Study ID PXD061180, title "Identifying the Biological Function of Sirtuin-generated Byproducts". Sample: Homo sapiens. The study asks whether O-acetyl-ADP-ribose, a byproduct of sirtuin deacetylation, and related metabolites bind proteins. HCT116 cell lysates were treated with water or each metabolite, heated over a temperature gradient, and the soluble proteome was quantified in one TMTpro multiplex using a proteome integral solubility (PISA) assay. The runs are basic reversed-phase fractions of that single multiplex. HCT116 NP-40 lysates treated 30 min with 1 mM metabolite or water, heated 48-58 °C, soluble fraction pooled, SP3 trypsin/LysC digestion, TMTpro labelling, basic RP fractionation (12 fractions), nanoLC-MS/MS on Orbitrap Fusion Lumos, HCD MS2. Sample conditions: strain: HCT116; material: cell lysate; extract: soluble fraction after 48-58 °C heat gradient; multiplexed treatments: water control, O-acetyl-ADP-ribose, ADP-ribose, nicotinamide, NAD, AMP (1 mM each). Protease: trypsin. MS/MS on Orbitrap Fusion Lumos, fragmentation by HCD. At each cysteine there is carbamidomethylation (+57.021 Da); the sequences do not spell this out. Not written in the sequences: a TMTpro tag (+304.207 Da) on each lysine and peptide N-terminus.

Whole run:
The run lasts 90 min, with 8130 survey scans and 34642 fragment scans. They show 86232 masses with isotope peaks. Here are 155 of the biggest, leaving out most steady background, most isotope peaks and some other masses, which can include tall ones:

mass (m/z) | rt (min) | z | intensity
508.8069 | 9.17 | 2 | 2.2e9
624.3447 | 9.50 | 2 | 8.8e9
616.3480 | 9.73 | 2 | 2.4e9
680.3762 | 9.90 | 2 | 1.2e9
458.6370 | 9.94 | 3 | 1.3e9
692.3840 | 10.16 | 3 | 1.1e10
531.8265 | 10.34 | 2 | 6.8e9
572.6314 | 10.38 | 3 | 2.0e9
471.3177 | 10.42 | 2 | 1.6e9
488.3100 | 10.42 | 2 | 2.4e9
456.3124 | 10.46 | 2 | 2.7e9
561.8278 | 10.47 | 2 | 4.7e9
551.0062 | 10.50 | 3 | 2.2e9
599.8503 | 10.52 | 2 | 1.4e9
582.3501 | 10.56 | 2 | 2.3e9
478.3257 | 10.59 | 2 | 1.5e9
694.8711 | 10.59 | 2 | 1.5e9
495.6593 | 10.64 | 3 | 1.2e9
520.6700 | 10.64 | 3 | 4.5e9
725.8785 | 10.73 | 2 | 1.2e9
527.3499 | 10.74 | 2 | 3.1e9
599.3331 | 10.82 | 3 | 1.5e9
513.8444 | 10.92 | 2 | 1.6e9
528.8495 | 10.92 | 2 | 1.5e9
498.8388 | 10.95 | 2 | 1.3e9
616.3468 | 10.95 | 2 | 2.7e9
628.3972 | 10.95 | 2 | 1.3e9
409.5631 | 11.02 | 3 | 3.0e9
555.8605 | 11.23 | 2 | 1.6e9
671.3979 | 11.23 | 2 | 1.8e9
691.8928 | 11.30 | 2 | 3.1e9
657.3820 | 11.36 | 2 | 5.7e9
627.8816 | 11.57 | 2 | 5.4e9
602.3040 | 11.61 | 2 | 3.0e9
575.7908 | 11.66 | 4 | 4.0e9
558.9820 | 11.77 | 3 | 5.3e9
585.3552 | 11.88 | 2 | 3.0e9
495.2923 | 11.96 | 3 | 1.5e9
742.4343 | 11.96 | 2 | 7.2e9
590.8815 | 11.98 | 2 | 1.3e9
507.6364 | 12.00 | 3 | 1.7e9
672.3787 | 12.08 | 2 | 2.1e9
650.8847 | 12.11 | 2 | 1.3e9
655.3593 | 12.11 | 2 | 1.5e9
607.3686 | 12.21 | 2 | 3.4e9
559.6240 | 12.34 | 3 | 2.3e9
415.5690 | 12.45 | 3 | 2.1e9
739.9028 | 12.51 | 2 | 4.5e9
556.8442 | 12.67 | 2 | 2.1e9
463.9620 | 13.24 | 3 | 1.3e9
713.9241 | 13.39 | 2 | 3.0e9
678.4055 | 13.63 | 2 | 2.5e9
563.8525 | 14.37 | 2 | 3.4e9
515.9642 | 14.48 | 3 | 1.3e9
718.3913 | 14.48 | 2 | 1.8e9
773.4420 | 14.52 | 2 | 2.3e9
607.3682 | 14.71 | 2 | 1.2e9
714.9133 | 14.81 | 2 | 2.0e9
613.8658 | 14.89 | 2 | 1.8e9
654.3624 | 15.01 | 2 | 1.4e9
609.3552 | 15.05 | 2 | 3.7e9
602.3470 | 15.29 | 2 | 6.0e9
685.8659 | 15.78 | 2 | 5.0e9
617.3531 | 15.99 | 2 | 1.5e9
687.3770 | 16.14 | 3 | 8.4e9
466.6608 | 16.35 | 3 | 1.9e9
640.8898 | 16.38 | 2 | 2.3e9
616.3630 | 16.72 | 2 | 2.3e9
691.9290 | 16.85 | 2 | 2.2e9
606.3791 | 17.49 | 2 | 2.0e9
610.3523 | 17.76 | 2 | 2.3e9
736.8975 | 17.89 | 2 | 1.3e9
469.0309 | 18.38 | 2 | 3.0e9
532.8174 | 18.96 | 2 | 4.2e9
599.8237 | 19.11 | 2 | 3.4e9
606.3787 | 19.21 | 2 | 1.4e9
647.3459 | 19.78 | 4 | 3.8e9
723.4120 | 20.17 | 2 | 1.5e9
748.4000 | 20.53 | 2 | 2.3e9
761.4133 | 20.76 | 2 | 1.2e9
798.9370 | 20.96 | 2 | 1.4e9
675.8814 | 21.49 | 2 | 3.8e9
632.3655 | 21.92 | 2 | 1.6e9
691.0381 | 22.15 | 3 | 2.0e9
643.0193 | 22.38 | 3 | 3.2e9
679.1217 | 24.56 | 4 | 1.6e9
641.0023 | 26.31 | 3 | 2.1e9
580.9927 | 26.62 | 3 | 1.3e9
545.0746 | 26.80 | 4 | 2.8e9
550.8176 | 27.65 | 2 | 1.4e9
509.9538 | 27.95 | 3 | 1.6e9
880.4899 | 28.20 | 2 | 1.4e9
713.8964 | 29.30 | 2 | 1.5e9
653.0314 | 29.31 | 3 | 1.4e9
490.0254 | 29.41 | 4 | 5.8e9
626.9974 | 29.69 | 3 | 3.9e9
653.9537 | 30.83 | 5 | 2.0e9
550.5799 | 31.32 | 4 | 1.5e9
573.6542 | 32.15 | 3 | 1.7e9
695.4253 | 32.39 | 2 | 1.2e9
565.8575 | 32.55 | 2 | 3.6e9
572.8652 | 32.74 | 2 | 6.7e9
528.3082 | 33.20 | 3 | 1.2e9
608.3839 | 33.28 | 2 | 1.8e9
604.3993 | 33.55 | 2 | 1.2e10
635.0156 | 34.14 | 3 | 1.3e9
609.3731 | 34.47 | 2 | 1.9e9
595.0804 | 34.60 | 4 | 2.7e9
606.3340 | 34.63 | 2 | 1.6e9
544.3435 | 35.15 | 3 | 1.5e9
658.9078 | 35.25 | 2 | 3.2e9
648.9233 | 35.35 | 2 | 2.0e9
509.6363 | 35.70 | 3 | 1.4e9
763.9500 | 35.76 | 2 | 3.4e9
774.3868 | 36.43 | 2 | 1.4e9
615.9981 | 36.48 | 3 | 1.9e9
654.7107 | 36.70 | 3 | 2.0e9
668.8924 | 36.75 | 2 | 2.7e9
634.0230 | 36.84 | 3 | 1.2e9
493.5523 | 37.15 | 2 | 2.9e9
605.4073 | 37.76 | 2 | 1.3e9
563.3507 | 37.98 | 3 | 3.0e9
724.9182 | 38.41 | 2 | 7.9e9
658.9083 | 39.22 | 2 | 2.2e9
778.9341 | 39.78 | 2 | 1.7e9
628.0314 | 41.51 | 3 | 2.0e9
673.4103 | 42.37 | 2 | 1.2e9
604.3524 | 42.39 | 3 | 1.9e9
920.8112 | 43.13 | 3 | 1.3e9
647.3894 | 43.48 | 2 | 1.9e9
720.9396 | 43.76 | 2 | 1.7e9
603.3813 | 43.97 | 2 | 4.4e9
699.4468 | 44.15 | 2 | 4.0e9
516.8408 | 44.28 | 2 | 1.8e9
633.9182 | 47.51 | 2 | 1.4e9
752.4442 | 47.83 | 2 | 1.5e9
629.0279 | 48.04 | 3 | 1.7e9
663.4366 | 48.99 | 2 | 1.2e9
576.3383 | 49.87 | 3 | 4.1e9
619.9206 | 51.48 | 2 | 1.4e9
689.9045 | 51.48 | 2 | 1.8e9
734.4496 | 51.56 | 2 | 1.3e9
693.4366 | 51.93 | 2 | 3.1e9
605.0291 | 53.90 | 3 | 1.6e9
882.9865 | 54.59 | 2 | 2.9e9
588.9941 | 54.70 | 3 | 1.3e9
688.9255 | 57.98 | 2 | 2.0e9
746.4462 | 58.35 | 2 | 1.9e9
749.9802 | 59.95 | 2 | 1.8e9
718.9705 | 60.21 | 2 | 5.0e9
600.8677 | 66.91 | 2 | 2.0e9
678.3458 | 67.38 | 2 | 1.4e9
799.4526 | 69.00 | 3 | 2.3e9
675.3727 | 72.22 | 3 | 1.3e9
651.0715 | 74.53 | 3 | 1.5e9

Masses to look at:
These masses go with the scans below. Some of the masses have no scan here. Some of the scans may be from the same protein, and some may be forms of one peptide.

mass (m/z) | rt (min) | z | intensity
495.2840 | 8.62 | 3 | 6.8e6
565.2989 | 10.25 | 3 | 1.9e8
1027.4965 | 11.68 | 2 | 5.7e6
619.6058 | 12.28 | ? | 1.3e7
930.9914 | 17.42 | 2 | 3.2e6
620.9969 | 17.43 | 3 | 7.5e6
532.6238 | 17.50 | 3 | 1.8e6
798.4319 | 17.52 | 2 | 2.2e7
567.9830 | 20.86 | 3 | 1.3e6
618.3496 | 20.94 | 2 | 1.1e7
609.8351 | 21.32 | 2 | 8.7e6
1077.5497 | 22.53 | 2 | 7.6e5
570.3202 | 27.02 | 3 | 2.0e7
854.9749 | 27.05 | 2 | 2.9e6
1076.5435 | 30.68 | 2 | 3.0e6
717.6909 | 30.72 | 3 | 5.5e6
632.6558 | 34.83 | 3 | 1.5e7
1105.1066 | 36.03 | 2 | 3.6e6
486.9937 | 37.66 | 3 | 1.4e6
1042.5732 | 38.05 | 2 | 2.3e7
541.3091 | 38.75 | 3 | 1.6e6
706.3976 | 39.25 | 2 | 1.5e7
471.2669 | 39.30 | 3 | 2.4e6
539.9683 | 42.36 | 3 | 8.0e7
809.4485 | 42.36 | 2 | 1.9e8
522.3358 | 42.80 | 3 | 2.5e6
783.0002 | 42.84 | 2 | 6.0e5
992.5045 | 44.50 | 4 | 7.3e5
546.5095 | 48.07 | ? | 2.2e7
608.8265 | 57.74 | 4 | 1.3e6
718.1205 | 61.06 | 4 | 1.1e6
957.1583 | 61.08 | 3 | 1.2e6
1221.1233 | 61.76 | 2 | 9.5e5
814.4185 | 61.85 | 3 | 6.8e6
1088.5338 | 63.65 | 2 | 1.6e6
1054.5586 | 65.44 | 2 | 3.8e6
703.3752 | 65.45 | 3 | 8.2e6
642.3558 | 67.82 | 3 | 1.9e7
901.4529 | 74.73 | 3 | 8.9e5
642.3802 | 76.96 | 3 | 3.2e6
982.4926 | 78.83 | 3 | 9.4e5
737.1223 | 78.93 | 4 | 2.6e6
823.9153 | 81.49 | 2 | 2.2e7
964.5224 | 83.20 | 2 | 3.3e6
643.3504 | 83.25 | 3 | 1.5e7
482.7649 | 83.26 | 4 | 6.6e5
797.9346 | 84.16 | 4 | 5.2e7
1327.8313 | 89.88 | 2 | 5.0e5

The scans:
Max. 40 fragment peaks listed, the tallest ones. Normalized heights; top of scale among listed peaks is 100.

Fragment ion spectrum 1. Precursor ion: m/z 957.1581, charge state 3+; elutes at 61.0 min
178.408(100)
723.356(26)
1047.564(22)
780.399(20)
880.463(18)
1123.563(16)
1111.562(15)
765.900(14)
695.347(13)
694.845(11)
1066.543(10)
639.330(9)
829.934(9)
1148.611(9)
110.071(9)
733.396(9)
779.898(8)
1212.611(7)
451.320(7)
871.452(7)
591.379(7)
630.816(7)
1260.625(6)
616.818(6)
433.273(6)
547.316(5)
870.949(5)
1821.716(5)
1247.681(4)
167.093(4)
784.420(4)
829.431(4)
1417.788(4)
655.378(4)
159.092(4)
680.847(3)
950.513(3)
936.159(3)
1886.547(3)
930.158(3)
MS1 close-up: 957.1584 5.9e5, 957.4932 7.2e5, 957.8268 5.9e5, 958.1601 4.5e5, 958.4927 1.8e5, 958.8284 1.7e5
ID: QNWFWGHQGLVTPTEEGM(+15.99)K
Conf.: almost certain
Lower-ranked matches: nothing close
From: Cytochrome P450 4F11 (CYP4F11, Q9HBI6)
Peaks accounted for: y1 (451.320), y3 (655.378), y4 (784.420), y7 (1111.562), y8 (1212.611), b1 (433.273), b2 (547.316), b3 (733.396), b4 (880.463), b5 (1066.543), b6 (1123.563), b7 (1260.625), b7^2 (630.816), b8^2 (694.845), b9^2 (723.356), b10^2 (779.898), b11^2 (829.431), y3-CH4SO (591.379), y6-CH4SO (950.513), y7-CH4SO (1047.564), y8-CH4SO (1148.611), y9-CH4SO (1247.681), y11-CH4SO (1417.788), b12-H2O^2 (870.949), imm H (110.071), imm W (159.092), b8^2 iso1 (695.347), b12-H2O^2 iso1 (871.452)

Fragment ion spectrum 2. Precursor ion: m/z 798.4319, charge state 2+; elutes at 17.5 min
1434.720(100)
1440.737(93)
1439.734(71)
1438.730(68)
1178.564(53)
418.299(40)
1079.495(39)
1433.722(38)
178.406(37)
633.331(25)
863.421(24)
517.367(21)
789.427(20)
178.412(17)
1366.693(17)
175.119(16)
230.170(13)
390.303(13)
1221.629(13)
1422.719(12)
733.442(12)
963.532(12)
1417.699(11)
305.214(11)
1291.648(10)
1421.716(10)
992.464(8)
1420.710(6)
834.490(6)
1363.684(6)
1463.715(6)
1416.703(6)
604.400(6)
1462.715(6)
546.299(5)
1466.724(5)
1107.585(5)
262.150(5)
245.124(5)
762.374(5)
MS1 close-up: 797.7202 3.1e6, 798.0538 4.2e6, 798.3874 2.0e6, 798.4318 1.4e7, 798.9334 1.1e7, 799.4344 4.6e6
ID: LVSETESGNISR
Conf.: almost certain
Lower-ranked matches: nothing close
From: RNA cytosine C(5)-methyltransferase NSUN2 (NSUN2, Q08J23)
Peaks accounted for: y1 (175.119), y2 (262.150), y5 (546.299), y6 (633.331), y7 (762.374), y8 (863.421), y9 (992.464), y10 (1079.495), y11 (1178.564), b1 (418.299), b2 (517.367), b3 (604.400), b4 (733.442), b5 (834.490), b6 (963.532), b8 (1107.585), b9 (1221.629), y2-NH3 (245.124), a1 (390.303), precursor-H2O^2 (789.427), tag ion (305.214)

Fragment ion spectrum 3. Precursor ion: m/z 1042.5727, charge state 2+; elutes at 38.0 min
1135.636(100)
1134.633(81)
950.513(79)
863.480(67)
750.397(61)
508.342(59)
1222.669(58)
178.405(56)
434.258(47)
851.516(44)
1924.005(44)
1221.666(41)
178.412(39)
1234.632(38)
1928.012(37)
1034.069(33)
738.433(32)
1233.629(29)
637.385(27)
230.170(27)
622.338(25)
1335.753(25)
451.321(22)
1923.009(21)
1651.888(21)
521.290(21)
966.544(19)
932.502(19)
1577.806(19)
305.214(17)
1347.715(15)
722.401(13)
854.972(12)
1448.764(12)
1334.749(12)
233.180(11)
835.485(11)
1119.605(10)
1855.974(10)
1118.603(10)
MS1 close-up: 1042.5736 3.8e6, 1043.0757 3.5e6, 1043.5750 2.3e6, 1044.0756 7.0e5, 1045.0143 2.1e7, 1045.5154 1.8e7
ID: ESTQLSPADLTEGK
Conf.: almost certain
Lower-ranked matches: nothing close
From: RNA cytosine C(5)-methyltransferase NSUN2 (NSUN2, Q08J23)
Peaks accounted for: y1 (451.321), y2 (508.342), y3 (637.385), y4 (738.433), y5 (851.516), y6 (966.544), y8 (1134.633), y9 (1221.666), y10 (1334.749), b1 (434.258), b2 (521.290), b3 (622.338), b4 (750.397), b5 (863.480), b6 (950.513), b8 (1118.603), b9 (1233.629), b6-H2O (932.502), a4 (722.401), a5 (835.485), precursor-NH3^2 (1034.069), tag ion (305.214), b8 iso1 (1119.605), y8 iso1 (1135.636), y9 iso1 (1222.669), b9 iso1 (1234.632)

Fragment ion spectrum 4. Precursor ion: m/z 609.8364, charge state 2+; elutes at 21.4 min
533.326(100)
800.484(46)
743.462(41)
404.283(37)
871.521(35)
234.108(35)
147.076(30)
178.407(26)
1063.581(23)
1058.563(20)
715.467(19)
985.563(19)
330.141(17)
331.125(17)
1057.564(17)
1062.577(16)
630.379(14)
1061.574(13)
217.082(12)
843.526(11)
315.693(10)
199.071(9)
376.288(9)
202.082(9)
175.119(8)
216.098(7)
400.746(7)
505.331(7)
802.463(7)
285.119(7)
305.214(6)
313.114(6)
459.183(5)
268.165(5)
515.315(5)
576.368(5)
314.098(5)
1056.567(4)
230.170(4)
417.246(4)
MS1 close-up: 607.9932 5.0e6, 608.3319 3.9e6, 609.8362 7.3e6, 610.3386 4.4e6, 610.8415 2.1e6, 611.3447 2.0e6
ID: VEPLGANSQ
Conf.: almost certain
Lower-ranked matches: nothing close
From: Cytochrome P450 4F11 (CYP4F11, Q9HBI6)
Peaks accounted for: y1 (147.076), y2 (234.108), b1 (404.283), b2 (533.326), b3 (630.379), b4 (743.462), b5 (800.484), b6 (871.521), b7 (985.563), y2-H2O (216.098), y2-NH3 (217.082), y3-H2O (330.141), y3-NH3 (331.125), y5-NH3 (459.183), b2-H2O (515.315), a1 (376.288), a2 (505.331), a4 (715.467), a6 (843.526), internal-NS (202.082), internal-PLG (268.165), tag ion (305.214)

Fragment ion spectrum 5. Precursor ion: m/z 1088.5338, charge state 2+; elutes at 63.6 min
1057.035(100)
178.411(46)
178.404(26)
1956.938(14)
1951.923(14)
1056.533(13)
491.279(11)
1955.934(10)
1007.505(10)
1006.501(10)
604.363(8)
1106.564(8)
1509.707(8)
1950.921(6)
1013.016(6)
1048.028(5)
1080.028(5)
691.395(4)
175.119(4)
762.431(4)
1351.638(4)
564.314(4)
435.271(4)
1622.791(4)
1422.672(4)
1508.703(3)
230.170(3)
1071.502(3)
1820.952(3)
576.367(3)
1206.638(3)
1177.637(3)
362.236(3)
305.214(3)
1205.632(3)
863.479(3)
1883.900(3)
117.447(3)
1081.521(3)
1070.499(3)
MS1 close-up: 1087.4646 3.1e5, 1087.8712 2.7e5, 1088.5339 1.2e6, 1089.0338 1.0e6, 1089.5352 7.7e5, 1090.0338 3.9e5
ID: GEISATQDVM(+15.99)MEEIFR
Conf.: about even
Lower-ranked matches: GEISATQDVMM(+15.99)EEIFR (about even)
The peaks do not settle the modification site.
From: Bleomycin hydrolase (BLMH, Q13867)
Fragments explained for the leading candidate: y1 (175.119), y3 (435.271), y4 (564.314), y8 (1070.499), b1 (362.236), b2 (491.279), b3 (604.363), b4 (691.395), b5 (762.431), b6 (863.479), b8 (1106.564), b9 (1205.632), y8-CH4SO (1006.501), y13-CH4SO (1508.703), a3 (576.367), a9 (1177.637), precursor-CH4SO^2 (1056.533), precursor-NH3^2 (1080.028), tag ion (305.214), y8-CH4SO iso1 (1007.505), y8 iso1 (1071.502), b9 iso1 (1206.638)

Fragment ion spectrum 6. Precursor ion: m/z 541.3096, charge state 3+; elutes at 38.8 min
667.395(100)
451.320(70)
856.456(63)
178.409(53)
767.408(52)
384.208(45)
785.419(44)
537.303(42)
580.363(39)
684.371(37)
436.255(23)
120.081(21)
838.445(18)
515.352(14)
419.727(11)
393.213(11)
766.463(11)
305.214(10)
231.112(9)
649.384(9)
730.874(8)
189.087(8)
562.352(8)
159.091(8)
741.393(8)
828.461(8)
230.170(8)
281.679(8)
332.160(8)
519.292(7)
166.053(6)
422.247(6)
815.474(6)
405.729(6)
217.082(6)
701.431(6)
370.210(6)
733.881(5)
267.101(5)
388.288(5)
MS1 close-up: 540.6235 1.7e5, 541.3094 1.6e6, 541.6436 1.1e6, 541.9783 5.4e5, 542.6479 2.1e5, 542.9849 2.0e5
ID: MTFTAVSEK
Conf.: almost certain
Lower-ranked matches: nothing close
From: Bleomycin hydrolase (BLMH, Q13867)
Peaks accounted for: y1 (451.320), y2 (580.363), y3 (667.395), y4 (766.463), b1 (436.255), b2 (537.303), b3 (684.371), b4 (785.419), b5 (856.456), y2-H2O (562.352), y2-H2O^2 (281.679), y3-H2O (649.384), b2-H2O (519.292), b4-H2O (767.408), b5-H2O (838.445), a5 (828.461), internal-SE-CO (189.087), internal-SE (217.082), imm F (120.081), tag ion (305.214)

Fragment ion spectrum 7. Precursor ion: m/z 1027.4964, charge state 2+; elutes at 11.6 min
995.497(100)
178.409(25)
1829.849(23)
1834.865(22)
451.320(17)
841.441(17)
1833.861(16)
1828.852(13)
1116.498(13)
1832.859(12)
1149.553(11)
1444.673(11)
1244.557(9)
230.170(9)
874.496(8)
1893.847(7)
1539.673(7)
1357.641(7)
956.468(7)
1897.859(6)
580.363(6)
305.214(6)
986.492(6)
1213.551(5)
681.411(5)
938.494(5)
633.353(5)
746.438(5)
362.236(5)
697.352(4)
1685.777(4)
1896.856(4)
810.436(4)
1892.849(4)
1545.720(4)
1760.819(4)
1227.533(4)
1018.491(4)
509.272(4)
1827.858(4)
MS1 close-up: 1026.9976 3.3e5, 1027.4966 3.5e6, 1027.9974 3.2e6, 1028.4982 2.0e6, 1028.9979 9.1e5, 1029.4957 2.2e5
ID: GM(+15.99)TSLQCDCTEK
Conf.: almost certain
Lower-ranked matches: nothing close
From: DCN1-like protein 5 (DCUN1D5, Q9BTE7)
Peaks accounted for: y1 (451.320), y2 (580.363), y3 (681.411), y4 (841.441), y5 (956.468), y6 (1116.498), y7 (1244.557), y8 (1357.641), y9 (1444.673), y10 (1545.720), b1 (362.236), b2 (509.272), b4 (697.352), b5 (810.436), b6 (938.494), b8 (1213.551), y7-NH3 (1227.533), b4-CH4SO (633.353), b5-CH4SO (746.438), b6-CH4SO (874.496), b8-CH4SO (1149.553), b11-CH4SO (1539.673), precursor-CH4SO^2 (995.497), precursor-H2O^2 (1018.491), tag ion (305.214)

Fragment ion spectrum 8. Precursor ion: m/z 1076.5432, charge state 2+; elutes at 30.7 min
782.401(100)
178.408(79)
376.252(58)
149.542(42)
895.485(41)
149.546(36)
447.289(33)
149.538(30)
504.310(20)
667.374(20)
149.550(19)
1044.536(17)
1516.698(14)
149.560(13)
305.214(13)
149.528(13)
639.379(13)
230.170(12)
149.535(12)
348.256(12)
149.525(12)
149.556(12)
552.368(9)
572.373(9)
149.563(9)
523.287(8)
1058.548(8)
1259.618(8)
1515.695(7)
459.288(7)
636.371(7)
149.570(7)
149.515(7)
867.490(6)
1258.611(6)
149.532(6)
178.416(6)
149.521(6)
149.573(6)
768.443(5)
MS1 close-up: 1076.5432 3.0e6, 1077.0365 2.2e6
ID: AM(+15.99)LPCPDYDTDTK via the M+1 peak
Conf.: highly likely
Lower-ranked matches: nothing close
From: Activating signal cointegrator 1 complex subunit 3 (ASCC3, Q8N3C0)
Peaks accounted for: y2 (552.368), y4 (768.443), y8 (1258.611), y10 (1515.695), b1 (376.252), b2 (523.287), b3 (636.371), b2-CH4SO (459.288), b3-CH4SO (572.373), a1 (348.256), tag ion (305.214), y8 iso1 (1259.618), y10 iso1 (1516.698)

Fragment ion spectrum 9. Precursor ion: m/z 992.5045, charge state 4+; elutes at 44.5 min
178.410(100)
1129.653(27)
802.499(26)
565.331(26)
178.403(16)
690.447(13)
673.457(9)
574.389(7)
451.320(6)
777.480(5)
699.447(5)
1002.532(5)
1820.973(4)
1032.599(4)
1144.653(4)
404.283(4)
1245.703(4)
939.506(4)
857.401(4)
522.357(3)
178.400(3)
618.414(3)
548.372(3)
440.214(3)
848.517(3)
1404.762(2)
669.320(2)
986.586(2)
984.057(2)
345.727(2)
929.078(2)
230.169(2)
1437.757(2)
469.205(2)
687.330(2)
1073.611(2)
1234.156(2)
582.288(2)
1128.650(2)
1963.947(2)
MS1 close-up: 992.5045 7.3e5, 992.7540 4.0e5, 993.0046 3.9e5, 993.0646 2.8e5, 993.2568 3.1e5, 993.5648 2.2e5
ID: VGIVEPSSATSGDSDDAAPSGSGTLSSTPPSASPAAK
Conf.: highly likely
Lower-ranked matches: nothing close
From: Phosphofurin acidic cluster sorting protein 2 (PACS2, Q86VP3)
Peaks accounted for: y1 (451.320), y2 (522.357), y4 (690.447), y4^2 (345.727), y5 (777.480), y6 (848.517), y8 (1032.599), y9 (1129.653), y9^2 (565.331), y12 (1404.762), y19^2 (1002.532), b1 (404.283), b3 (574.389), b4 (673.457), b5 (802.499), b7 (986.586), b8 (1073.611), b9 (1144.653), b10 (1245.703), b18 (1963.947), internal-PPSAS (440.214)

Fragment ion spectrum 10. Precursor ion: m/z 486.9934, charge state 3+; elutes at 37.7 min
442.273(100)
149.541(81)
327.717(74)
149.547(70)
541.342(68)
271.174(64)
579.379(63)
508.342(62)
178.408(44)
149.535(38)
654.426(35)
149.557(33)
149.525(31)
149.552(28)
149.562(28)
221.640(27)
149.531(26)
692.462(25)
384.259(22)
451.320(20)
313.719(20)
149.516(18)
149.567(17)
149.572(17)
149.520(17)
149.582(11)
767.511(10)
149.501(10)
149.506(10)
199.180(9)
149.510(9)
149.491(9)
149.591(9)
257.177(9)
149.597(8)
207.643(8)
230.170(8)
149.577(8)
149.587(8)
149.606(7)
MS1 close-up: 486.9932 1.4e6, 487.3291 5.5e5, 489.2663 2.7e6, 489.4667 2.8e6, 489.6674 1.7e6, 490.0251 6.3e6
ID: HVLLLAGK
Conf.: almost certain
Lower-ranked matches: nothing close
From: Methionine aminopeptidase 1D, mitochondrial (METAP1D, Q6UB28)
Peaks accounted for: y1 (451.320), y2 (508.342), y3 (579.379), y4 (692.462), b1 (442.273), b1^2 (221.640), b2 (541.342), b2^2 (271.174), b3 (654.426), b3^2 (327.717), b4 (767.511), b4^2 (384.259)

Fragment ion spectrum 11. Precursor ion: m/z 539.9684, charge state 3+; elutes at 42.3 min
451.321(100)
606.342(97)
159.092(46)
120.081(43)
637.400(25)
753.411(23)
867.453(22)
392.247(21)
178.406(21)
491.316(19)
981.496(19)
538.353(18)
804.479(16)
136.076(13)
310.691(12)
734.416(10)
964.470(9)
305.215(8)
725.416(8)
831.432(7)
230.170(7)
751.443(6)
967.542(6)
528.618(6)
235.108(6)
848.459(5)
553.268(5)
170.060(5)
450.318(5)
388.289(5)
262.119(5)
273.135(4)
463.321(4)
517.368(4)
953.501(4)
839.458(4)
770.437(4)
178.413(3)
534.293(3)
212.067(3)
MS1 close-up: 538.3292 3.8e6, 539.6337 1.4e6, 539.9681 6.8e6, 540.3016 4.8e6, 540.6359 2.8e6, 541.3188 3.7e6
ID: SVDFNNWK
Conf.: almost certain
Lower-ranked matches: nothing close
From: Prostaglandin E synthase 3 (PTGES3, Q15185)
Peaks accounted for: y1 (451.321), y2 (637.400), y3 (751.443), b1 (392.247), b2 (491.316), b3 (606.342), b4 (753.411), b5 (867.453), b6 (981.496), y2-NH3^2 (310.691), y3-NH3 (734.416), y4-NH3 (848.459), b6-NH3 (964.470), a2 (463.321), a4 (725.416), a5 (839.458), a6 (953.501), precursor-NH3^3 (534.293), internal-FN (262.119), imm F (120.081), imm W (159.092), tag ion (305.215)

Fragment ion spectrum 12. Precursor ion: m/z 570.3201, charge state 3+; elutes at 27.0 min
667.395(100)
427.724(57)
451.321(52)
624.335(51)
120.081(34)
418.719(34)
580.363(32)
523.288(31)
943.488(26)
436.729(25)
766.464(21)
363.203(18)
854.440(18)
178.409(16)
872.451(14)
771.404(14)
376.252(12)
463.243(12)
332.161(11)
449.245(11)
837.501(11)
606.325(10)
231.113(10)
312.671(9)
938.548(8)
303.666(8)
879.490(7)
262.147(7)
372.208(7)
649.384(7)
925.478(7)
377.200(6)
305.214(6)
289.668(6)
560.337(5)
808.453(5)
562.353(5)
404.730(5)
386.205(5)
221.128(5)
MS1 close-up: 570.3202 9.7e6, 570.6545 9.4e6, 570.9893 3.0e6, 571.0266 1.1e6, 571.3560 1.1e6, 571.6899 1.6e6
Against scan 6, this peptide measures about 87.03 Da heavier. The peaks in common include that scan's y1, y2, y3 and y4. Moved by the same mass: that scan's b1 to 523.288 (b2 here), b2 to 624.335 (b3 here), b3 to 771.404 (b4 here), b4 to 872.451 (b5 here), b5 to 943.488 (b6 here).
ID: AM(+15.99)TFTAVSEK
Conf.: almost certain
Lower-ranked matches: nothing close
From: Bleomycin hydrolase (BLMH, Q13867)
Peaks accounted for: y1 (451.321), y2 (580.363), y3 (667.395), y4 (766.464), y5 (837.501), y6 (938.548), b1 (376.252), b2 (523.288), b3 (624.335), b4 (771.404), b5 (872.451), b6 (943.488), y2-H2O (562.353), y3-H2O (649.384), b3-CH4SO (560.337), b3-H2O (606.325), b5-CH4SO (808.453), b5-H2O (854.440), b6-CH4SO (879.490), b6-H2O (925.478), imm F (120.081), tag ion (305.214)

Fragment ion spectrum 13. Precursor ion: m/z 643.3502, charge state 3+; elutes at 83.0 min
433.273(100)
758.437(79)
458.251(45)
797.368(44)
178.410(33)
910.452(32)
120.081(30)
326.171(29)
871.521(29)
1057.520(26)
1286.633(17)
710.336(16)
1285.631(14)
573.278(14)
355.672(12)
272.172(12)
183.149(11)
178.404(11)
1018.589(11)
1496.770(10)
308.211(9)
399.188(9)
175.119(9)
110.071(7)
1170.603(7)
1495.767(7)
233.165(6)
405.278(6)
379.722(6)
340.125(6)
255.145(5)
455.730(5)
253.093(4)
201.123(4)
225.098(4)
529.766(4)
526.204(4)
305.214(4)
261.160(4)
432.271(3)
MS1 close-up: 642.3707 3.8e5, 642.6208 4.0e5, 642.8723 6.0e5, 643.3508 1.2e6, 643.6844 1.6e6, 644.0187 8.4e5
ID: QPIDIFLSHDWPR
Conf.: almost certain
Lower-ranked matches: nothing close
From: Lariat debranching enzyme (DBR1, Q9UK59)
Peaks accounted for: y1 (175.119), y2 (272.172), y3 (458.251), y4 (573.278), y5 (710.336), y5^2 (355.672), y6 (797.368), y6^2 (399.188), y7 (910.452), y7^2 (455.730), y8 (1057.520), y9 (1170.603), y10 (1285.631), y12 (1495.767), b1 (433.273), b4 (758.437), b5 (871.521), b6 (1018.589), y2-NH3 (255.145), a1 (405.278), internal-LS (201.123), internal-SH (225.098), internal-IF-CO (233.165), internal-HD (253.093), internal-IF (261.160), internal-PID (326.171), internal-SHD (340.125), internal-SHDW (526.204), imm H (110.071), imm F (120.081), tag ion (305.214), y10 iso1 (1286.633), y12 iso1 (1496.770)

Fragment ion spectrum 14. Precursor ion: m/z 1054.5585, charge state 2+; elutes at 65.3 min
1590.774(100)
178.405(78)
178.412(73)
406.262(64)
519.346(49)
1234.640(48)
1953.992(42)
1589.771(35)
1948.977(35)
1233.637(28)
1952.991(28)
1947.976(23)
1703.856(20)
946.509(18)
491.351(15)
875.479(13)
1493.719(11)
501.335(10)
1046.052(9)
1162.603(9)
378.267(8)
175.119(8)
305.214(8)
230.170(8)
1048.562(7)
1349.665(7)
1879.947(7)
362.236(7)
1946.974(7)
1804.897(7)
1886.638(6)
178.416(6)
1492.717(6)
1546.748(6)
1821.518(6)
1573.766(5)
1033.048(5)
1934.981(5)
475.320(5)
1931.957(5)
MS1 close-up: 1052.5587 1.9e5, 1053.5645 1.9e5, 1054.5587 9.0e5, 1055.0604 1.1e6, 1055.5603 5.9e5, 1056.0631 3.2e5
ID: TLPGSDWTPNAQFITR
Conf.: highly likely
Lower-ranked matches: nothing close
From: Methionine--tRNA ligase, cytoplasmic (MARS1, P56192)
Peaks accounted for: y1 (175.119), y8 (946.509), y10 (1233.637), y13 (1492.717), y14 (1589.771), b1 (406.262), b2 (519.346), b6 (875.479), b8 (1162.603), b2-H2O (501.335), a1 (378.267), a2 (491.351), precursor-NH3^2 (1046.052), tag ion (305.214)

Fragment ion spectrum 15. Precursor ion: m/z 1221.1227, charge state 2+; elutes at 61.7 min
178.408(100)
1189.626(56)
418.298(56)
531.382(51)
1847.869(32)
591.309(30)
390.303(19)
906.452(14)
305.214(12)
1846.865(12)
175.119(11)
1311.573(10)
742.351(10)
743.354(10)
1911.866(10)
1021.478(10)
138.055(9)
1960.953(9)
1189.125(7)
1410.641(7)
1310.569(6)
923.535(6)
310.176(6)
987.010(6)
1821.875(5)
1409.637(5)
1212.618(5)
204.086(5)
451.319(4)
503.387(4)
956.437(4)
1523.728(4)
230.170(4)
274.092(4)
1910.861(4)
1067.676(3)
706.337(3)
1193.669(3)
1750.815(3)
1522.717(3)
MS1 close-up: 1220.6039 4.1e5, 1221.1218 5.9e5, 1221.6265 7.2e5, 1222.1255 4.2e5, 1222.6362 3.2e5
ID: ILPGSM(+15.99)IVSSDDTVDSTIDR
Conf.: almost certain
Lower-ranked matches: nothing close
From: Lariat debranching enzyme (DBR1, Q9UK59)
Peaks accounted for: y1 (175.119), y5 (591.309), y6 (706.337), y8 (906.452), y9 (1021.478), y12 (1310.569), y13 (1409.637), y14 (1522.717), y18 (1910.861), b1 (418.298), b2 (531.382), y18-CH4SO (1846.865), b8-CH4SO (1067.676), a1 (390.303), a2 (503.387), precursor-CH4SO^2 (1189.125), precursor-NH3^2 (1212.618), tag ion (305.214), y13 iso1 (1410.641), y14 iso1 (1523.728)

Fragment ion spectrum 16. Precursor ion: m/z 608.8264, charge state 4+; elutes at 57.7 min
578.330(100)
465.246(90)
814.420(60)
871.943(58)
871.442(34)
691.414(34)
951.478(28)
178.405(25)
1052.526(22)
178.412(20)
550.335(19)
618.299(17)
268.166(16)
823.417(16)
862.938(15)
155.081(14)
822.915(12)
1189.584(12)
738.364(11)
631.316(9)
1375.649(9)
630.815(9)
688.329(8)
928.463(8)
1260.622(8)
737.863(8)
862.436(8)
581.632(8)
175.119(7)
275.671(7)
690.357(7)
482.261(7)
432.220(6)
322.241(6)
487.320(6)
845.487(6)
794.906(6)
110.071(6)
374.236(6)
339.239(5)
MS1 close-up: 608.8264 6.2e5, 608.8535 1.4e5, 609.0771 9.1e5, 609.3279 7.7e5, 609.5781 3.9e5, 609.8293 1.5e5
ID: CILPGLVDAHTHPVWAGER
Conf.: almost certain
Lower-ranked matches: nothing close
From: Probable imidazolonepropionase (AMDHD1, Q96NU7)
Peaks accounted for: y1 (175.119), y4 (432.220), y5 (618.299), y7 (814.420), y8 (951.478), y9 (1052.526), y10 (1189.584), y11 (1260.622), y11^2 (630.815), y12 (1375.649), y12^2 (688.329), y13^2 (737.863), y15^2 (822.915), y16^2 (871.442), b1 (465.246), b2 (578.330), b3 (691.414), b5 (845.487), y16-H2O^2 (862.436), a2 (550.335), internal-PG (155.081), internal-LPG (268.166), internal-PGLVD (482.261), imm H (110.071), y11^2 iso1 (631.316), y13^2 iso1 (738.364), y15^2 iso1 (823.417), y16-H2O^2 iso1 (862.938), y16^2 iso1 (871.943)

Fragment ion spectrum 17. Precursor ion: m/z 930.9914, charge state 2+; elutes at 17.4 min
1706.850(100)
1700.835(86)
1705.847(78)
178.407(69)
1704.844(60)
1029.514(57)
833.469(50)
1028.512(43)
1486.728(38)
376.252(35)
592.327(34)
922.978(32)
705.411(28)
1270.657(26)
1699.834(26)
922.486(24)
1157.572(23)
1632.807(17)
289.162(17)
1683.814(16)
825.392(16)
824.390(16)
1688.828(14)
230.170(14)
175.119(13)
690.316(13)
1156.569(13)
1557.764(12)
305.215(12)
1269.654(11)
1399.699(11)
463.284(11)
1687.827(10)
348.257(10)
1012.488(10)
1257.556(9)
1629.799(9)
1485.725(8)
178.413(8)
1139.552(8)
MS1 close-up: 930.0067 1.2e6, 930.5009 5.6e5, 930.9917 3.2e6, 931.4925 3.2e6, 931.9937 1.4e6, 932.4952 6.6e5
ID: ASEIQPLQGTNENR
Conf.: almost certain
Lower-ranked matches: nothing close
From: Major facilitator superfamily domain-containing protein 6 (MFSD6, Q6ZSS7)
Peaks accounted for: y1 (175.119), y2 (289.162), y6 (690.316), y9 (1028.512), y10 (1156.569), y11 (1269.654), y13 (1485.725), b1 (376.252), b2 (463.284), b3 (592.327), b4 (705.411), b5 (833.469), y10-NH3 (1139.552), a1 (348.257), tag ion (305.215)

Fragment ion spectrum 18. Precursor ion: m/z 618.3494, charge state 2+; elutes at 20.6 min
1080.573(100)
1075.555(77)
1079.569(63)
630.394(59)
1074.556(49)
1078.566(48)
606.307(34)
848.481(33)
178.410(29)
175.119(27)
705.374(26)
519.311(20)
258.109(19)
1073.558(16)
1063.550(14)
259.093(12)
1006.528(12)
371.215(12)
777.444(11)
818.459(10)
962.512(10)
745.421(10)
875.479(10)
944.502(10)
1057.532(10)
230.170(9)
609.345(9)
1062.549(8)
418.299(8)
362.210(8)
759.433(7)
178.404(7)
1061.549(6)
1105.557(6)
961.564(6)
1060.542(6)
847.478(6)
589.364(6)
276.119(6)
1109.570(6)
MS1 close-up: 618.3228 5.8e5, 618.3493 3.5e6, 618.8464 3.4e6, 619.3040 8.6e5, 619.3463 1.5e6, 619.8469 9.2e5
ID: GEDVLGSVR
Conf.: almost certain
Lower-ranked matches: nothing close
From: Methionine--tRNA ligase, cytoplasmic (MARS1, P56192)
Peaks accounted for: y1 (175.119), y6 (630.394), y7 (745.421), b3 (606.307), b4 (705.374), b5 (818.459), b6 (875.479), b7 (962.512), b7-H2O (944.502), precursor-H2O^2 (609.345)

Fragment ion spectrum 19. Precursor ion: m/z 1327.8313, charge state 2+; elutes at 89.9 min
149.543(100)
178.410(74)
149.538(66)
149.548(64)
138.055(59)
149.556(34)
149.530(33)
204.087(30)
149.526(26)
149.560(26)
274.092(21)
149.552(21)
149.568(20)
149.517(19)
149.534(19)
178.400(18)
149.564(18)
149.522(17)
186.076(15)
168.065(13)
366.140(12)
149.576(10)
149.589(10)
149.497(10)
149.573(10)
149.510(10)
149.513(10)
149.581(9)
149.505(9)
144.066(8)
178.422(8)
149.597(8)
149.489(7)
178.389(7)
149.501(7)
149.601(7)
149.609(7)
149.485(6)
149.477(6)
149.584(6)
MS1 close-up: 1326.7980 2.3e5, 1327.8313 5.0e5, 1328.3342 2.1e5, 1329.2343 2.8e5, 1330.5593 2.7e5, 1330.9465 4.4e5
ID: no reliable match

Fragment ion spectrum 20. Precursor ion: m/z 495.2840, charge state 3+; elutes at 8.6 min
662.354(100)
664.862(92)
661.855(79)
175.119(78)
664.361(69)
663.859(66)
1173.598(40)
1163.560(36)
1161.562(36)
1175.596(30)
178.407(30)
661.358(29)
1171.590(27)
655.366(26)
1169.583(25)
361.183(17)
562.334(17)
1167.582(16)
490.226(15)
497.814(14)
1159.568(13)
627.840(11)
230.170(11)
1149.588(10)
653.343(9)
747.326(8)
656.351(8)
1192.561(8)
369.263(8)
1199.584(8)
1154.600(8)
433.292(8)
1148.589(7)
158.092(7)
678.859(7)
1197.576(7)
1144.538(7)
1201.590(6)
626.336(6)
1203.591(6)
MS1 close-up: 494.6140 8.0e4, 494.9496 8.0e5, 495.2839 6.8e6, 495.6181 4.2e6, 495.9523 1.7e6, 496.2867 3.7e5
ID: KQEEADR
Conf.: highly likely
Lower-ranked matches: nothing close
From: Caldesmon (CALD1, Q05682)
Peaks accounted for: y1 (175.119), y3 (361.183), y4 (490.226), y6 (747.326), b1^2 (369.263), b2^2 (433.292), b3^2 (497.814), b4^2 (562.334), b6^2 (655.366), y1-NH3 (158.092)

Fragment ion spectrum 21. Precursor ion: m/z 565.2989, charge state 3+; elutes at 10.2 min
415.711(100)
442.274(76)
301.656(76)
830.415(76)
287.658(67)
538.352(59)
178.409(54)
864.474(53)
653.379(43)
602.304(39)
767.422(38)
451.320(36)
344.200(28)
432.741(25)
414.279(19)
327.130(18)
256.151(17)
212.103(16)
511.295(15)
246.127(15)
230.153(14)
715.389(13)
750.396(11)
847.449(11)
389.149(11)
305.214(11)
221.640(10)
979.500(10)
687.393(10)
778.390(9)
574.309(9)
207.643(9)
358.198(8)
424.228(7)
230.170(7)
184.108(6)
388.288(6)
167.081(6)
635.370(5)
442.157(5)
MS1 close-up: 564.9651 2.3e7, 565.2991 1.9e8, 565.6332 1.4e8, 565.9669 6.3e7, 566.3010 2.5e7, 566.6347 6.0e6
ID: HCIDPNDSK
Conf.: almost certain
Lower-ranked matches: nothing close
From: Prostaglandin E synthase 3 (PTGES3, Q15185)
Peaks accounted for: y1 (451.320), y2 (538.352), y3 (653.379), y4 (767.422), y5 (864.474), y5^2 (432.741), y6 (979.500), b1 (442.274), b1^2 (221.640), b2 (602.304), b2^2 (301.656), b3 (715.389), b3^2 (358.198), b4 (830.415), b4^2 (415.711), y3-H2O (635.370), y4-NH3 (750.396), y5-NH3 (847.449), y5-NH3^2 (424.228), a1 (414.279), a2 (574.309), a3 (687.393), internal-PN-CO (184.108), internal-PN (212.103), internal-DPN (327.130), internal-CID (389.149), internal-DPND (442.157), tag ion (305.214)

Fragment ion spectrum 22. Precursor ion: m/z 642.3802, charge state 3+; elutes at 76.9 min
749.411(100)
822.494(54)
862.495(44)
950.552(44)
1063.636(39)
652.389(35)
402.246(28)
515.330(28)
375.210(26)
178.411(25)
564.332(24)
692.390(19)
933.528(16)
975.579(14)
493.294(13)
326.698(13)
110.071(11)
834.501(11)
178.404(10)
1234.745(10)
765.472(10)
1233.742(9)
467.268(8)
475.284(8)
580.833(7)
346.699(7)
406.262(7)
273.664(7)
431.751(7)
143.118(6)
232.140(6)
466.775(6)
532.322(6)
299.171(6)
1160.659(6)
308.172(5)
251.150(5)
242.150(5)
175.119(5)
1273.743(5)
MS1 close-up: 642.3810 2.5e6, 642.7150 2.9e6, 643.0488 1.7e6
ID: TSAQGILQGLHLGLGR
Conf.: almost certain
Lower-ranked matches: nothing close
From: Major facilitator superfamily domain-containing protein 6 (MFSD6, Q6ZSS7)
Peaks accounted for: y1 (175.119), y2 (232.140), y4 (402.246), y5 (515.330), y6 (652.389), y6^2 (326.698), y7 (765.472), y8 (822.494), y9 (950.552), y10 (1063.636), y10^2 (532.322), y12 (1233.742), b1 (406.262), b2 (493.294), b3 (564.332), b4 (692.390), b5 (749.411), b6 (862.495), b7 (975.579), b9 (1160.659), b10 (1273.743), y9-NH3 (933.528), y9-NH3^2 (467.268), b2-H2O (475.284), a6 (834.501), internal-LQ (242.150), internal-LH (251.150), internal-QGI (299.171), internal-GLH (308.172), imm H (110.071), y12 iso1 (1234.745)

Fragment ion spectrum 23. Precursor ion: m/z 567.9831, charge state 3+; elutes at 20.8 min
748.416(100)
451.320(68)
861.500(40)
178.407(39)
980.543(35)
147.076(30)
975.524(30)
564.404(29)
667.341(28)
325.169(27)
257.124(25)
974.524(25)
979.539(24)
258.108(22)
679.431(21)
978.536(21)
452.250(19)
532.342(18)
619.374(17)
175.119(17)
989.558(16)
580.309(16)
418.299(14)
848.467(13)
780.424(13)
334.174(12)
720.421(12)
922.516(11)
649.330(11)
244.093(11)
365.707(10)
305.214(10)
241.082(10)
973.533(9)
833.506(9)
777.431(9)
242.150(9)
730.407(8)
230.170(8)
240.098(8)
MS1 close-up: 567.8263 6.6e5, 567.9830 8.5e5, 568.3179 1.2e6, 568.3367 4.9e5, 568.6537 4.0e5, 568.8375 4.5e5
ID: M(+15.99)QSINEDLK
Conf.: almost certain
Lower-ranked matches: nothing close
From: Activating signal cointegrator 1 complex subunit 3 (ASCC3, Q8N3C0)
Peaks accounted for: y1 (451.320), y2 (564.404), y3 (679.431), y5 (922.516), b1 (452.250), b2 (580.309), b3 (667.341), b4 (780.424), b3-H2O (649.330), tag ion (305.214)

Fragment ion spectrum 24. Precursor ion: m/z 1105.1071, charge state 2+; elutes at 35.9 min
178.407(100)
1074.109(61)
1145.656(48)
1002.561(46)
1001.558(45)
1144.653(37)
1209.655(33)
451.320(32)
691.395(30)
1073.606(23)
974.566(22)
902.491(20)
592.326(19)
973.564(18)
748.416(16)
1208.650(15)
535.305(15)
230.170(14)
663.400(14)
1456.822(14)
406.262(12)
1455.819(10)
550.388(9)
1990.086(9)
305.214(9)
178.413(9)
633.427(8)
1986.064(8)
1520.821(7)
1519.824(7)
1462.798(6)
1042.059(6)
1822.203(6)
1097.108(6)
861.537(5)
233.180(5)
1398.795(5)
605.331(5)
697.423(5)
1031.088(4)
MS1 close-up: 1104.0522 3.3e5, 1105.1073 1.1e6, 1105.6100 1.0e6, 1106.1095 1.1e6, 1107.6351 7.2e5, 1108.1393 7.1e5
ID: TEGVGPGVPGEVEM(+15.99)VK
Conf.: almost certain
Lower-ranked matches: nothing close
From: Mitogen-activated protein kinase 3 (MAPK3, P27361)
Peaks accounted for: y1 (451.320), y2 (550.388), y3 (697.423), y8 (1208.650), b1 (406.262), b2 (535.305), b3 (592.326), b4 (691.395), b5 (748.416), b7 (902.491), b8 (1001.558), y3-CH4SO (633.427), y5-CH4SO (861.537), y8-CH4SO (1144.653), a4 (663.400), a8 (973.564), tag ion (305.214), b8 iso1 (1002.561), y8-CH4SO iso1 (1145.656)

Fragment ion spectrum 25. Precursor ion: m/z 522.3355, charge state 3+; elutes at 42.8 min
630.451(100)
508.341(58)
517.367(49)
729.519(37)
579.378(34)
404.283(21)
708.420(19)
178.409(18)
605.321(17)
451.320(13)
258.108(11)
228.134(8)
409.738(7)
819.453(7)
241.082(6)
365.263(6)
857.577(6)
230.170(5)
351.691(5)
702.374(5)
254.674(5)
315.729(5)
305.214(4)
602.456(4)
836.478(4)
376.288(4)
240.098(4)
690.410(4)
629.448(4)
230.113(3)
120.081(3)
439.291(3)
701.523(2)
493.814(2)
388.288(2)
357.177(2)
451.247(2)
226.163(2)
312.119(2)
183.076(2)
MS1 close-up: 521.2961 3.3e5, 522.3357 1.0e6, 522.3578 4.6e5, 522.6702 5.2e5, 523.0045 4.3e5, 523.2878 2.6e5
ID: VILVQEAGK
Conf.: almost certain
Lower-ranked matches: nothing close
From: Protein ECT2 (ECT2, Q9H8V3)
Peaks accounted for: y1 (451.320), y1^2 (226.163), y2 (508.341), y2^2 (254.674), y3 (579.378), y4 (708.420), y5 (836.478), b1 (404.283), b2 (517.367), b3 (630.451), b4 (729.519), b5 (857.577), y4-H2O (690.410), y5-NH3 (819.453), y5-H2O^2 (409.738), a1 (376.288), a3 (602.456), a4 (701.523), internal-VQ (228.134), internal-QE-CO (230.113), internal-QE-H2O (240.098), internal-QE (258.108), internal-VQE (357.177), tag ion (305.214)

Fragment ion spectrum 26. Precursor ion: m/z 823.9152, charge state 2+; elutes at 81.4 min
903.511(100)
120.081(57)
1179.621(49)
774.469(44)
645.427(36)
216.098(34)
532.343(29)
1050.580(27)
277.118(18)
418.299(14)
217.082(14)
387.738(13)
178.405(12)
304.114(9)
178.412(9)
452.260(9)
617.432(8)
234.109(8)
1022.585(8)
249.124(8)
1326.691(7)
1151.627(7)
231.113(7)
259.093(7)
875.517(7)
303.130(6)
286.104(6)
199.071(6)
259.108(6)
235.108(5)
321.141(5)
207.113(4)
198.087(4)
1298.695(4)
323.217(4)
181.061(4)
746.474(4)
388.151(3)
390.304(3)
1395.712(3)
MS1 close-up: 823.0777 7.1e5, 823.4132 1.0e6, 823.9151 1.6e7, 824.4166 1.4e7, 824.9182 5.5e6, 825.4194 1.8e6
ID: LNIEEFEFSQS
Conf.: almost certain
Lower-ranked matches: nothing close
From: Bleomycin hydrolase (BLMH, Q13867)
Peaks accounted for: y2 (234.109), y3 (321.141), b1 (418.299), b2 (532.343), b3 (645.427), b4 (774.469), b5 (903.511), b6 (1050.580), b7 (1179.621), b8 (1326.691), y2-H2O (216.098), y2-NH3 (217.082), y3-H2O (303.130), y3-NH3 (304.114), b9-H2O (1395.712), a1 (390.304), a3 (617.432), a4 (746.474), a5 (875.517), a6 (1022.585), a7 (1151.627), a8 (1298.695), internal-FS-CO (207.113), internal-FS (235.108), internal-EF-CO (249.124), internal-EE (259.093), internal-EF-H2O (259.108), internal-EF (277.118), imm F (120.081)

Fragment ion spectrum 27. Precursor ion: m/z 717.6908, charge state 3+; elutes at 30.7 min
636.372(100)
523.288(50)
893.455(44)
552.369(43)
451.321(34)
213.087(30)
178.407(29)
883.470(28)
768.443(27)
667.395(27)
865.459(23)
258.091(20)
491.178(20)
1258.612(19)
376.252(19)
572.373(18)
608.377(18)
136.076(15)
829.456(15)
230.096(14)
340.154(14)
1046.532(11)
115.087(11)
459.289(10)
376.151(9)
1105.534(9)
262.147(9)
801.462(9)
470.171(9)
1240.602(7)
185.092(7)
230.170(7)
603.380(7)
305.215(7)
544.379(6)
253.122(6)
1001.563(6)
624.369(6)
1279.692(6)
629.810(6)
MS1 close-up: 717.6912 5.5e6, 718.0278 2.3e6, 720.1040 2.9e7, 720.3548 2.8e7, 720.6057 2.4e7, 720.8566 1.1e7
ID: AM(+15.99)LPCPDYDTDTK
Conf.: almost certain
Lower-ranked matches: nothing close
From: Activating signal cointegrator 1 complex subunit 3 (ASCC3, Q8N3C0)
Peaks accounted for: y1 (451.321), y2 (552.369), y3 (667.395), y4 (768.443), y5 (883.470), y6 (1046.532), y8 (1258.612), y8^2 (629.810), b1 (376.252), b2 (523.288), b3 (636.372), b5 (893.455), b7 (1105.534), y5-H2O (865.459), y8-H2O (1240.602), b2-CH4SO (459.289), b3-CH4SO (572.373), b5-CH4SO (829.456), a3 (608.377), internal-PD-CO (185.092), internal-PD (213.087), internal-PC-CO (230.096), internal-PC (258.091), internal-PDY (376.151), internal-PCPD (470.171), internal-PDYD (491.178), imm Y (136.076), tag ion (305.215)

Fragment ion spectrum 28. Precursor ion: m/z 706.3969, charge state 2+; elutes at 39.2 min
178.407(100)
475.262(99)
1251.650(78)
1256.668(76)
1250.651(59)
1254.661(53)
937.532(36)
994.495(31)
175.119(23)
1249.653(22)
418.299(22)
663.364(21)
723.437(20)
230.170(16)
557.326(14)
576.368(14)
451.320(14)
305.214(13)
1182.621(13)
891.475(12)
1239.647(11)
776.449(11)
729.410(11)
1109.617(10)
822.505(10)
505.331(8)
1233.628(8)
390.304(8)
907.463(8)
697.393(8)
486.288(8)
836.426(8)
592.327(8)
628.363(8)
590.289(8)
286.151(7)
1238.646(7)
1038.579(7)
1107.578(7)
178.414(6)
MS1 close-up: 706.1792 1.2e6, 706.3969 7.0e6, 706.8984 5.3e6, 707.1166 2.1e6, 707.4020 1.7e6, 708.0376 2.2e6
ID: LSAFVDTAQR
Conf.: almost certain
Lower-ranked matches: nothing close
From: Bleomycin hydrolase (BLMH, Q13867)
Peaks accounted for: y1 (175.119), y4 (475.262), y5 (590.289), y7 (836.426), y8 (907.463), y9 (994.495), b1 (418.299), b2 (505.331), b3 (576.368), b4 (723.437), b5 (822.505), b6 (937.532), b7 (1038.579), b8 (1109.617), y2-NH3 (286.151), a1 (390.304), precursor-H2O^2 (697.393), tag ion (305.214)

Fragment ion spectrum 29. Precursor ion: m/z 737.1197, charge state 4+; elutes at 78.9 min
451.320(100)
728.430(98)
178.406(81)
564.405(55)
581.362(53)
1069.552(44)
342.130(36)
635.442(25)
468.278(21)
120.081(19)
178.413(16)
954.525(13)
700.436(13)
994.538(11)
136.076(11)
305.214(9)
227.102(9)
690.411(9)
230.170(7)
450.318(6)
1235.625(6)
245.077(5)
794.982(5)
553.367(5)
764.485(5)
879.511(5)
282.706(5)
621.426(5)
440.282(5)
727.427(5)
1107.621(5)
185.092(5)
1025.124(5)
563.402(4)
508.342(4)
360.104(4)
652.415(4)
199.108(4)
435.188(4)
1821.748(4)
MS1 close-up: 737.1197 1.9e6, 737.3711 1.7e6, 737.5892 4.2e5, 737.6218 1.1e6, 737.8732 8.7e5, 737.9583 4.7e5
ID: YLFPEDPSYSSTM(+15.99)IDDEALK
Conf.: almost certain
Lower-ranked matches: nothing close
From: 5'-AMP-activated protein kinase catalytic subunit alpha-1 (PRKAA1, Q13131)
Peaks accounted for: y1 (451.320), y2 (564.405), y2^2 (282.706), y3 (635.442), y4 (764.485), y5 (879.511), y6 (994.538), y7 (1107.621), b1 (468.278), b2 (581.362), b3 (728.430), b5 (954.525), b6 (1069.552), b8-H2O (1235.625), a1 (440.282), a2 (553.367), a3 (700.436), internal-PS (185.092), internal-PE-CO (199.108), internal-PE (227.102), internal-ED (245.077), internal-PED (342.130), internal-DDE (360.104), internal-PSYS (435.188), imm F (120.081), imm Y (136.076), tag ion (305.214)

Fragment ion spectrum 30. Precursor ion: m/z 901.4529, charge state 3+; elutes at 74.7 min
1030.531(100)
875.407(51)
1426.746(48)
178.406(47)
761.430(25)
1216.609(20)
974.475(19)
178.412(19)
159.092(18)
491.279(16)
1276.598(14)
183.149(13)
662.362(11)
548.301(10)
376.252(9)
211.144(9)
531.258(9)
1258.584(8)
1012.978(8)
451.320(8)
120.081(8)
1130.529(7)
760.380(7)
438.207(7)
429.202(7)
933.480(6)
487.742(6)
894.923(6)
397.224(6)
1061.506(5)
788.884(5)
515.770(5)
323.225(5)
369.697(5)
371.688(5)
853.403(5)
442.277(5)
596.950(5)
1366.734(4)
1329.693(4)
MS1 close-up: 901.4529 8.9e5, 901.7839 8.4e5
ID: ADGPDDVSSQPLWPGDVGYGPLR
Conf.: almost certain
Lower-ranked matches: nothing close
From: Zinc finger and BTB domain-containing protein 46 (ZBTB46, Q86UZ6)
Peaks accounted for: y4 (442.277), y6 (662.362), y7 (761.430), y9 (933.480), y10 (1030.531), y10^2 (515.770), y11 (1216.609), y12 (1329.693), y13 (1426.746), b1 (376.252), b2 (491.279), b3 (548.301), b5 (760.380), b6 (875.407), b7 (974.475), b8 (1061.506), b10 (1276.598), b9-H2O (1130.529), b10-H2O (1258.584), internal-PL-CO (183.149), internal-PL (211.144), internal-PLW (397.224), imm W (159.092)

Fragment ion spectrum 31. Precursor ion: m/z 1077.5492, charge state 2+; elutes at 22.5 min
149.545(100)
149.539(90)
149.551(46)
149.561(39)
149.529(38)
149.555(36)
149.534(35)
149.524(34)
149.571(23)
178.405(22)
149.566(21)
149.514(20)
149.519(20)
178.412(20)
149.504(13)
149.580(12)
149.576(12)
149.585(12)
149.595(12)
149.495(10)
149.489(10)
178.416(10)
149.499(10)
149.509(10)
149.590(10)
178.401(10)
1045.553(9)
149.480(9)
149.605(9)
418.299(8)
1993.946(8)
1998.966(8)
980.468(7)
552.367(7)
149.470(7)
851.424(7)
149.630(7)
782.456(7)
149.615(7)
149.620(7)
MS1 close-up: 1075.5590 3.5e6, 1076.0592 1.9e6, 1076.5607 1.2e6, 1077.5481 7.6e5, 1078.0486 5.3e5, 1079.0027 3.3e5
ID: LCGTDEYGTATETK
Conf.: more likely than not
Lower-ranked matches: nothing close
From: Methionine--tRNA ligase, cytoplasmic (MARS1, P56192), if the peptide is right
Peaks accounted for: y2 (552.367), y4 (782.456), b1 (418.299), b5 (851.424), b6 (980.468)

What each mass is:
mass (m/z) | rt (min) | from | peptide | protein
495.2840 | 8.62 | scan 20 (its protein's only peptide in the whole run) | KQEEADR | CALD1 (rests on one peptide)
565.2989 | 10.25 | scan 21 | HCIDPNDSK | PTGES3
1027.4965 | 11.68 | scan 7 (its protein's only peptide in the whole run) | GM(+15.99)TSLQCDCTEK | DCUN1D5 (rests on one peptide)
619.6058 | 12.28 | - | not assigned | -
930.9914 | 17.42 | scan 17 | ASEIQPLQGTNENR | MFSD6
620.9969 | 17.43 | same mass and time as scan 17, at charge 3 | ASEIQPLQGTNENR | MFSD6
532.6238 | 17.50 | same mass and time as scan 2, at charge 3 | LVSETESGNISR | NSUN2
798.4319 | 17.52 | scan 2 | LVSETESGNISR | NSUN2
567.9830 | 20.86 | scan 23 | M(+15.99)QSINEDLK | ASCC3
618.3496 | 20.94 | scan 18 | GEDVLGSVR | MARS1
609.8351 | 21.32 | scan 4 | VEPLGANSQ | CYP4F11
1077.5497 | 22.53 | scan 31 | LCGTDEYGTATETK (uncertain) | MARS1, if the peptide is right
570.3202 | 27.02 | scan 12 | AM(+15.99)TFTAVSEK | BLMH
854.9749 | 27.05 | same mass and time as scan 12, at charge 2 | AM(+15.99)TFTAVSEK | BLMH
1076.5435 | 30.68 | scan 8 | AM(+15.99)LPCPDYDTDTK via the M+1 peak | ASCC3
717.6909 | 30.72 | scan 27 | AM(+15.99)LPCPDYDTDTK | ASCC3
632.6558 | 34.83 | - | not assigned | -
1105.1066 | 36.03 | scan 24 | TEGVGPGVPGEVEM(+15.99)VK | MAPK3
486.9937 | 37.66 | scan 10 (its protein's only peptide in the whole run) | HVLLLAGK | METAP1D (rests on one peptide)
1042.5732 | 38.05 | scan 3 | ESTQLSPADLTEGK | NSUN2
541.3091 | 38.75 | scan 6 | MTFTAVSEK | BLMH
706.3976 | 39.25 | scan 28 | LSAFVDTAQR | BLMH
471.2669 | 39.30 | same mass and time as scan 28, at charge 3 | LSAFVDTAQR | BLMH
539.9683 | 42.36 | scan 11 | SVDFNNWK | PTGES3
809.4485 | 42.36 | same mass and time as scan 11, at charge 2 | SVDFNNWK | PTGES3
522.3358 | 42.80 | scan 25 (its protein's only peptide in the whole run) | VILVQEAGK | ECT2 (rests on one peptide)
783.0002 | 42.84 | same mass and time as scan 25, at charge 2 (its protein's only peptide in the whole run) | VILVQEAGK | ECT2 (rests on one peptide)
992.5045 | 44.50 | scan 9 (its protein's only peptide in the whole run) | VGIVEPSSATSGDSDDAAPSGSGTLSSTPPSASPAAK | PACS2 (rests on one peptide)
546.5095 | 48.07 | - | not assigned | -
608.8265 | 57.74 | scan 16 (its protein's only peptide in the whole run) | CILPGLVDAHTHPVWAGER | AMDHD1 (rests on one peptide)
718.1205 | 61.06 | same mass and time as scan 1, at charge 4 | QNWFWGHQGLVTPTEEGM(+15.99)K | CYP4F11
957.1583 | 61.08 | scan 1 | QNWFWGHQGLVTPTEEGM(+15.99)K | CYP4F11
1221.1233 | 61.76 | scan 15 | ILPGSM(+15.99)IVSSDDTVDSTIDR | DBR1
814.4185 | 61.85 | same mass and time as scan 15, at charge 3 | ILPGSM(+15.99)IVSSDDTVDSTIDR | DBR1
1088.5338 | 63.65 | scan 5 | GEISATQDVM(+15.99)MEEIFR (site uncertain) | BLMH
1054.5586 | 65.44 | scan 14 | TLPGSDWTPNAQFITR | MARS1
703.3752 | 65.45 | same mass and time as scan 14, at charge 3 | TLPGSDWTPNAQFITR | MARS1
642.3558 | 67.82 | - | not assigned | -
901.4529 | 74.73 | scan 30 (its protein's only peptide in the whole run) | ADGPDDVSSQPLWPGDVGYGPLR | ZBTB46 (rests on one peptide)
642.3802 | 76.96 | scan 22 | TSAQGILQGLHLGLGR | MFSD6
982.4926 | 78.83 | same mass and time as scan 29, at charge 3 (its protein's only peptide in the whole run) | YLFPEDPSYSSTM(+15.99)IDDEALK | PRKAA1 (rests on one peptide)
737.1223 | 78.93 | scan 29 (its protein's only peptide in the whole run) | YLFPEDPSYSSTM(+15.99)IDDEALK | PRKAA1 (rests on one peptide)
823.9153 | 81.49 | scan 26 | LNIEEFEFSQS | BLMH
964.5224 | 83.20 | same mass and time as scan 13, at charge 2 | QPIDIFLSHDWPR | DBR1
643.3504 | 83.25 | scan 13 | QPIDIFLSHDWPR | DBR1
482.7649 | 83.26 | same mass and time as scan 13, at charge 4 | QPIDIFLSHDWPR | DBR1
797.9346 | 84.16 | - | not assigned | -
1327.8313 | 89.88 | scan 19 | not assigned | -

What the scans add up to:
- Scans 1 and 4: 2 peptides of Cytochrome P450 4F11 (CYP4F11, Q9HBI6). These scans cover residues 57-75 and 516-524 of its 524 residues.
- Scans 2 and 3: 2 peptides of RNA cytosine C(5)-methyltransferase NSUN2 (NSUN2, Q08J23). These scans cover residues 149-160 and 451-464 of its 767 residues.
- Scans 5, 6, 12, 26 and 28: 5 peptides of Bleomycin hydrolase (BLMH, Q13867). These scans cover residues 90-100, 115-124, 203-218 and 373-382 of its 455 residues.
- Scans 8, 23 and 27: 2 peptides of Activating signal cointegrator 1 complex subunit 3 (ASCC3, Q8N3C0). These scans cover residues 63-71 and 1902-1914 of its 2202 residues.
- Scans 11 and 21: 2 peptides of Prostaglandin E synthase 3 (PTGES3, Q15185). These scans cover residues 57-65 and 100-107 of its 160 residues.
- Scans 13 and 15: 2 peptides of Lariat debranching enzyme (DBR1, Q9UK59). These scans cover residues 166-178 and 470-489 of its 544 residues.
- Scans 14 and 18: 2 peptides of Methionine--tRNA ligase, cytoplasmic (MARS1, P56192). These scans cover residues 110-118 and 468-483 of its 900 residues. Scan 31 may belong here too.
- Scans 17 and 22: 2 peptides of Major facilitator superfamily domain-containing protein 6 (MFSD6, Q6ZSS7). These scans cover residues 568-583 and 717-730 of its 791 residues.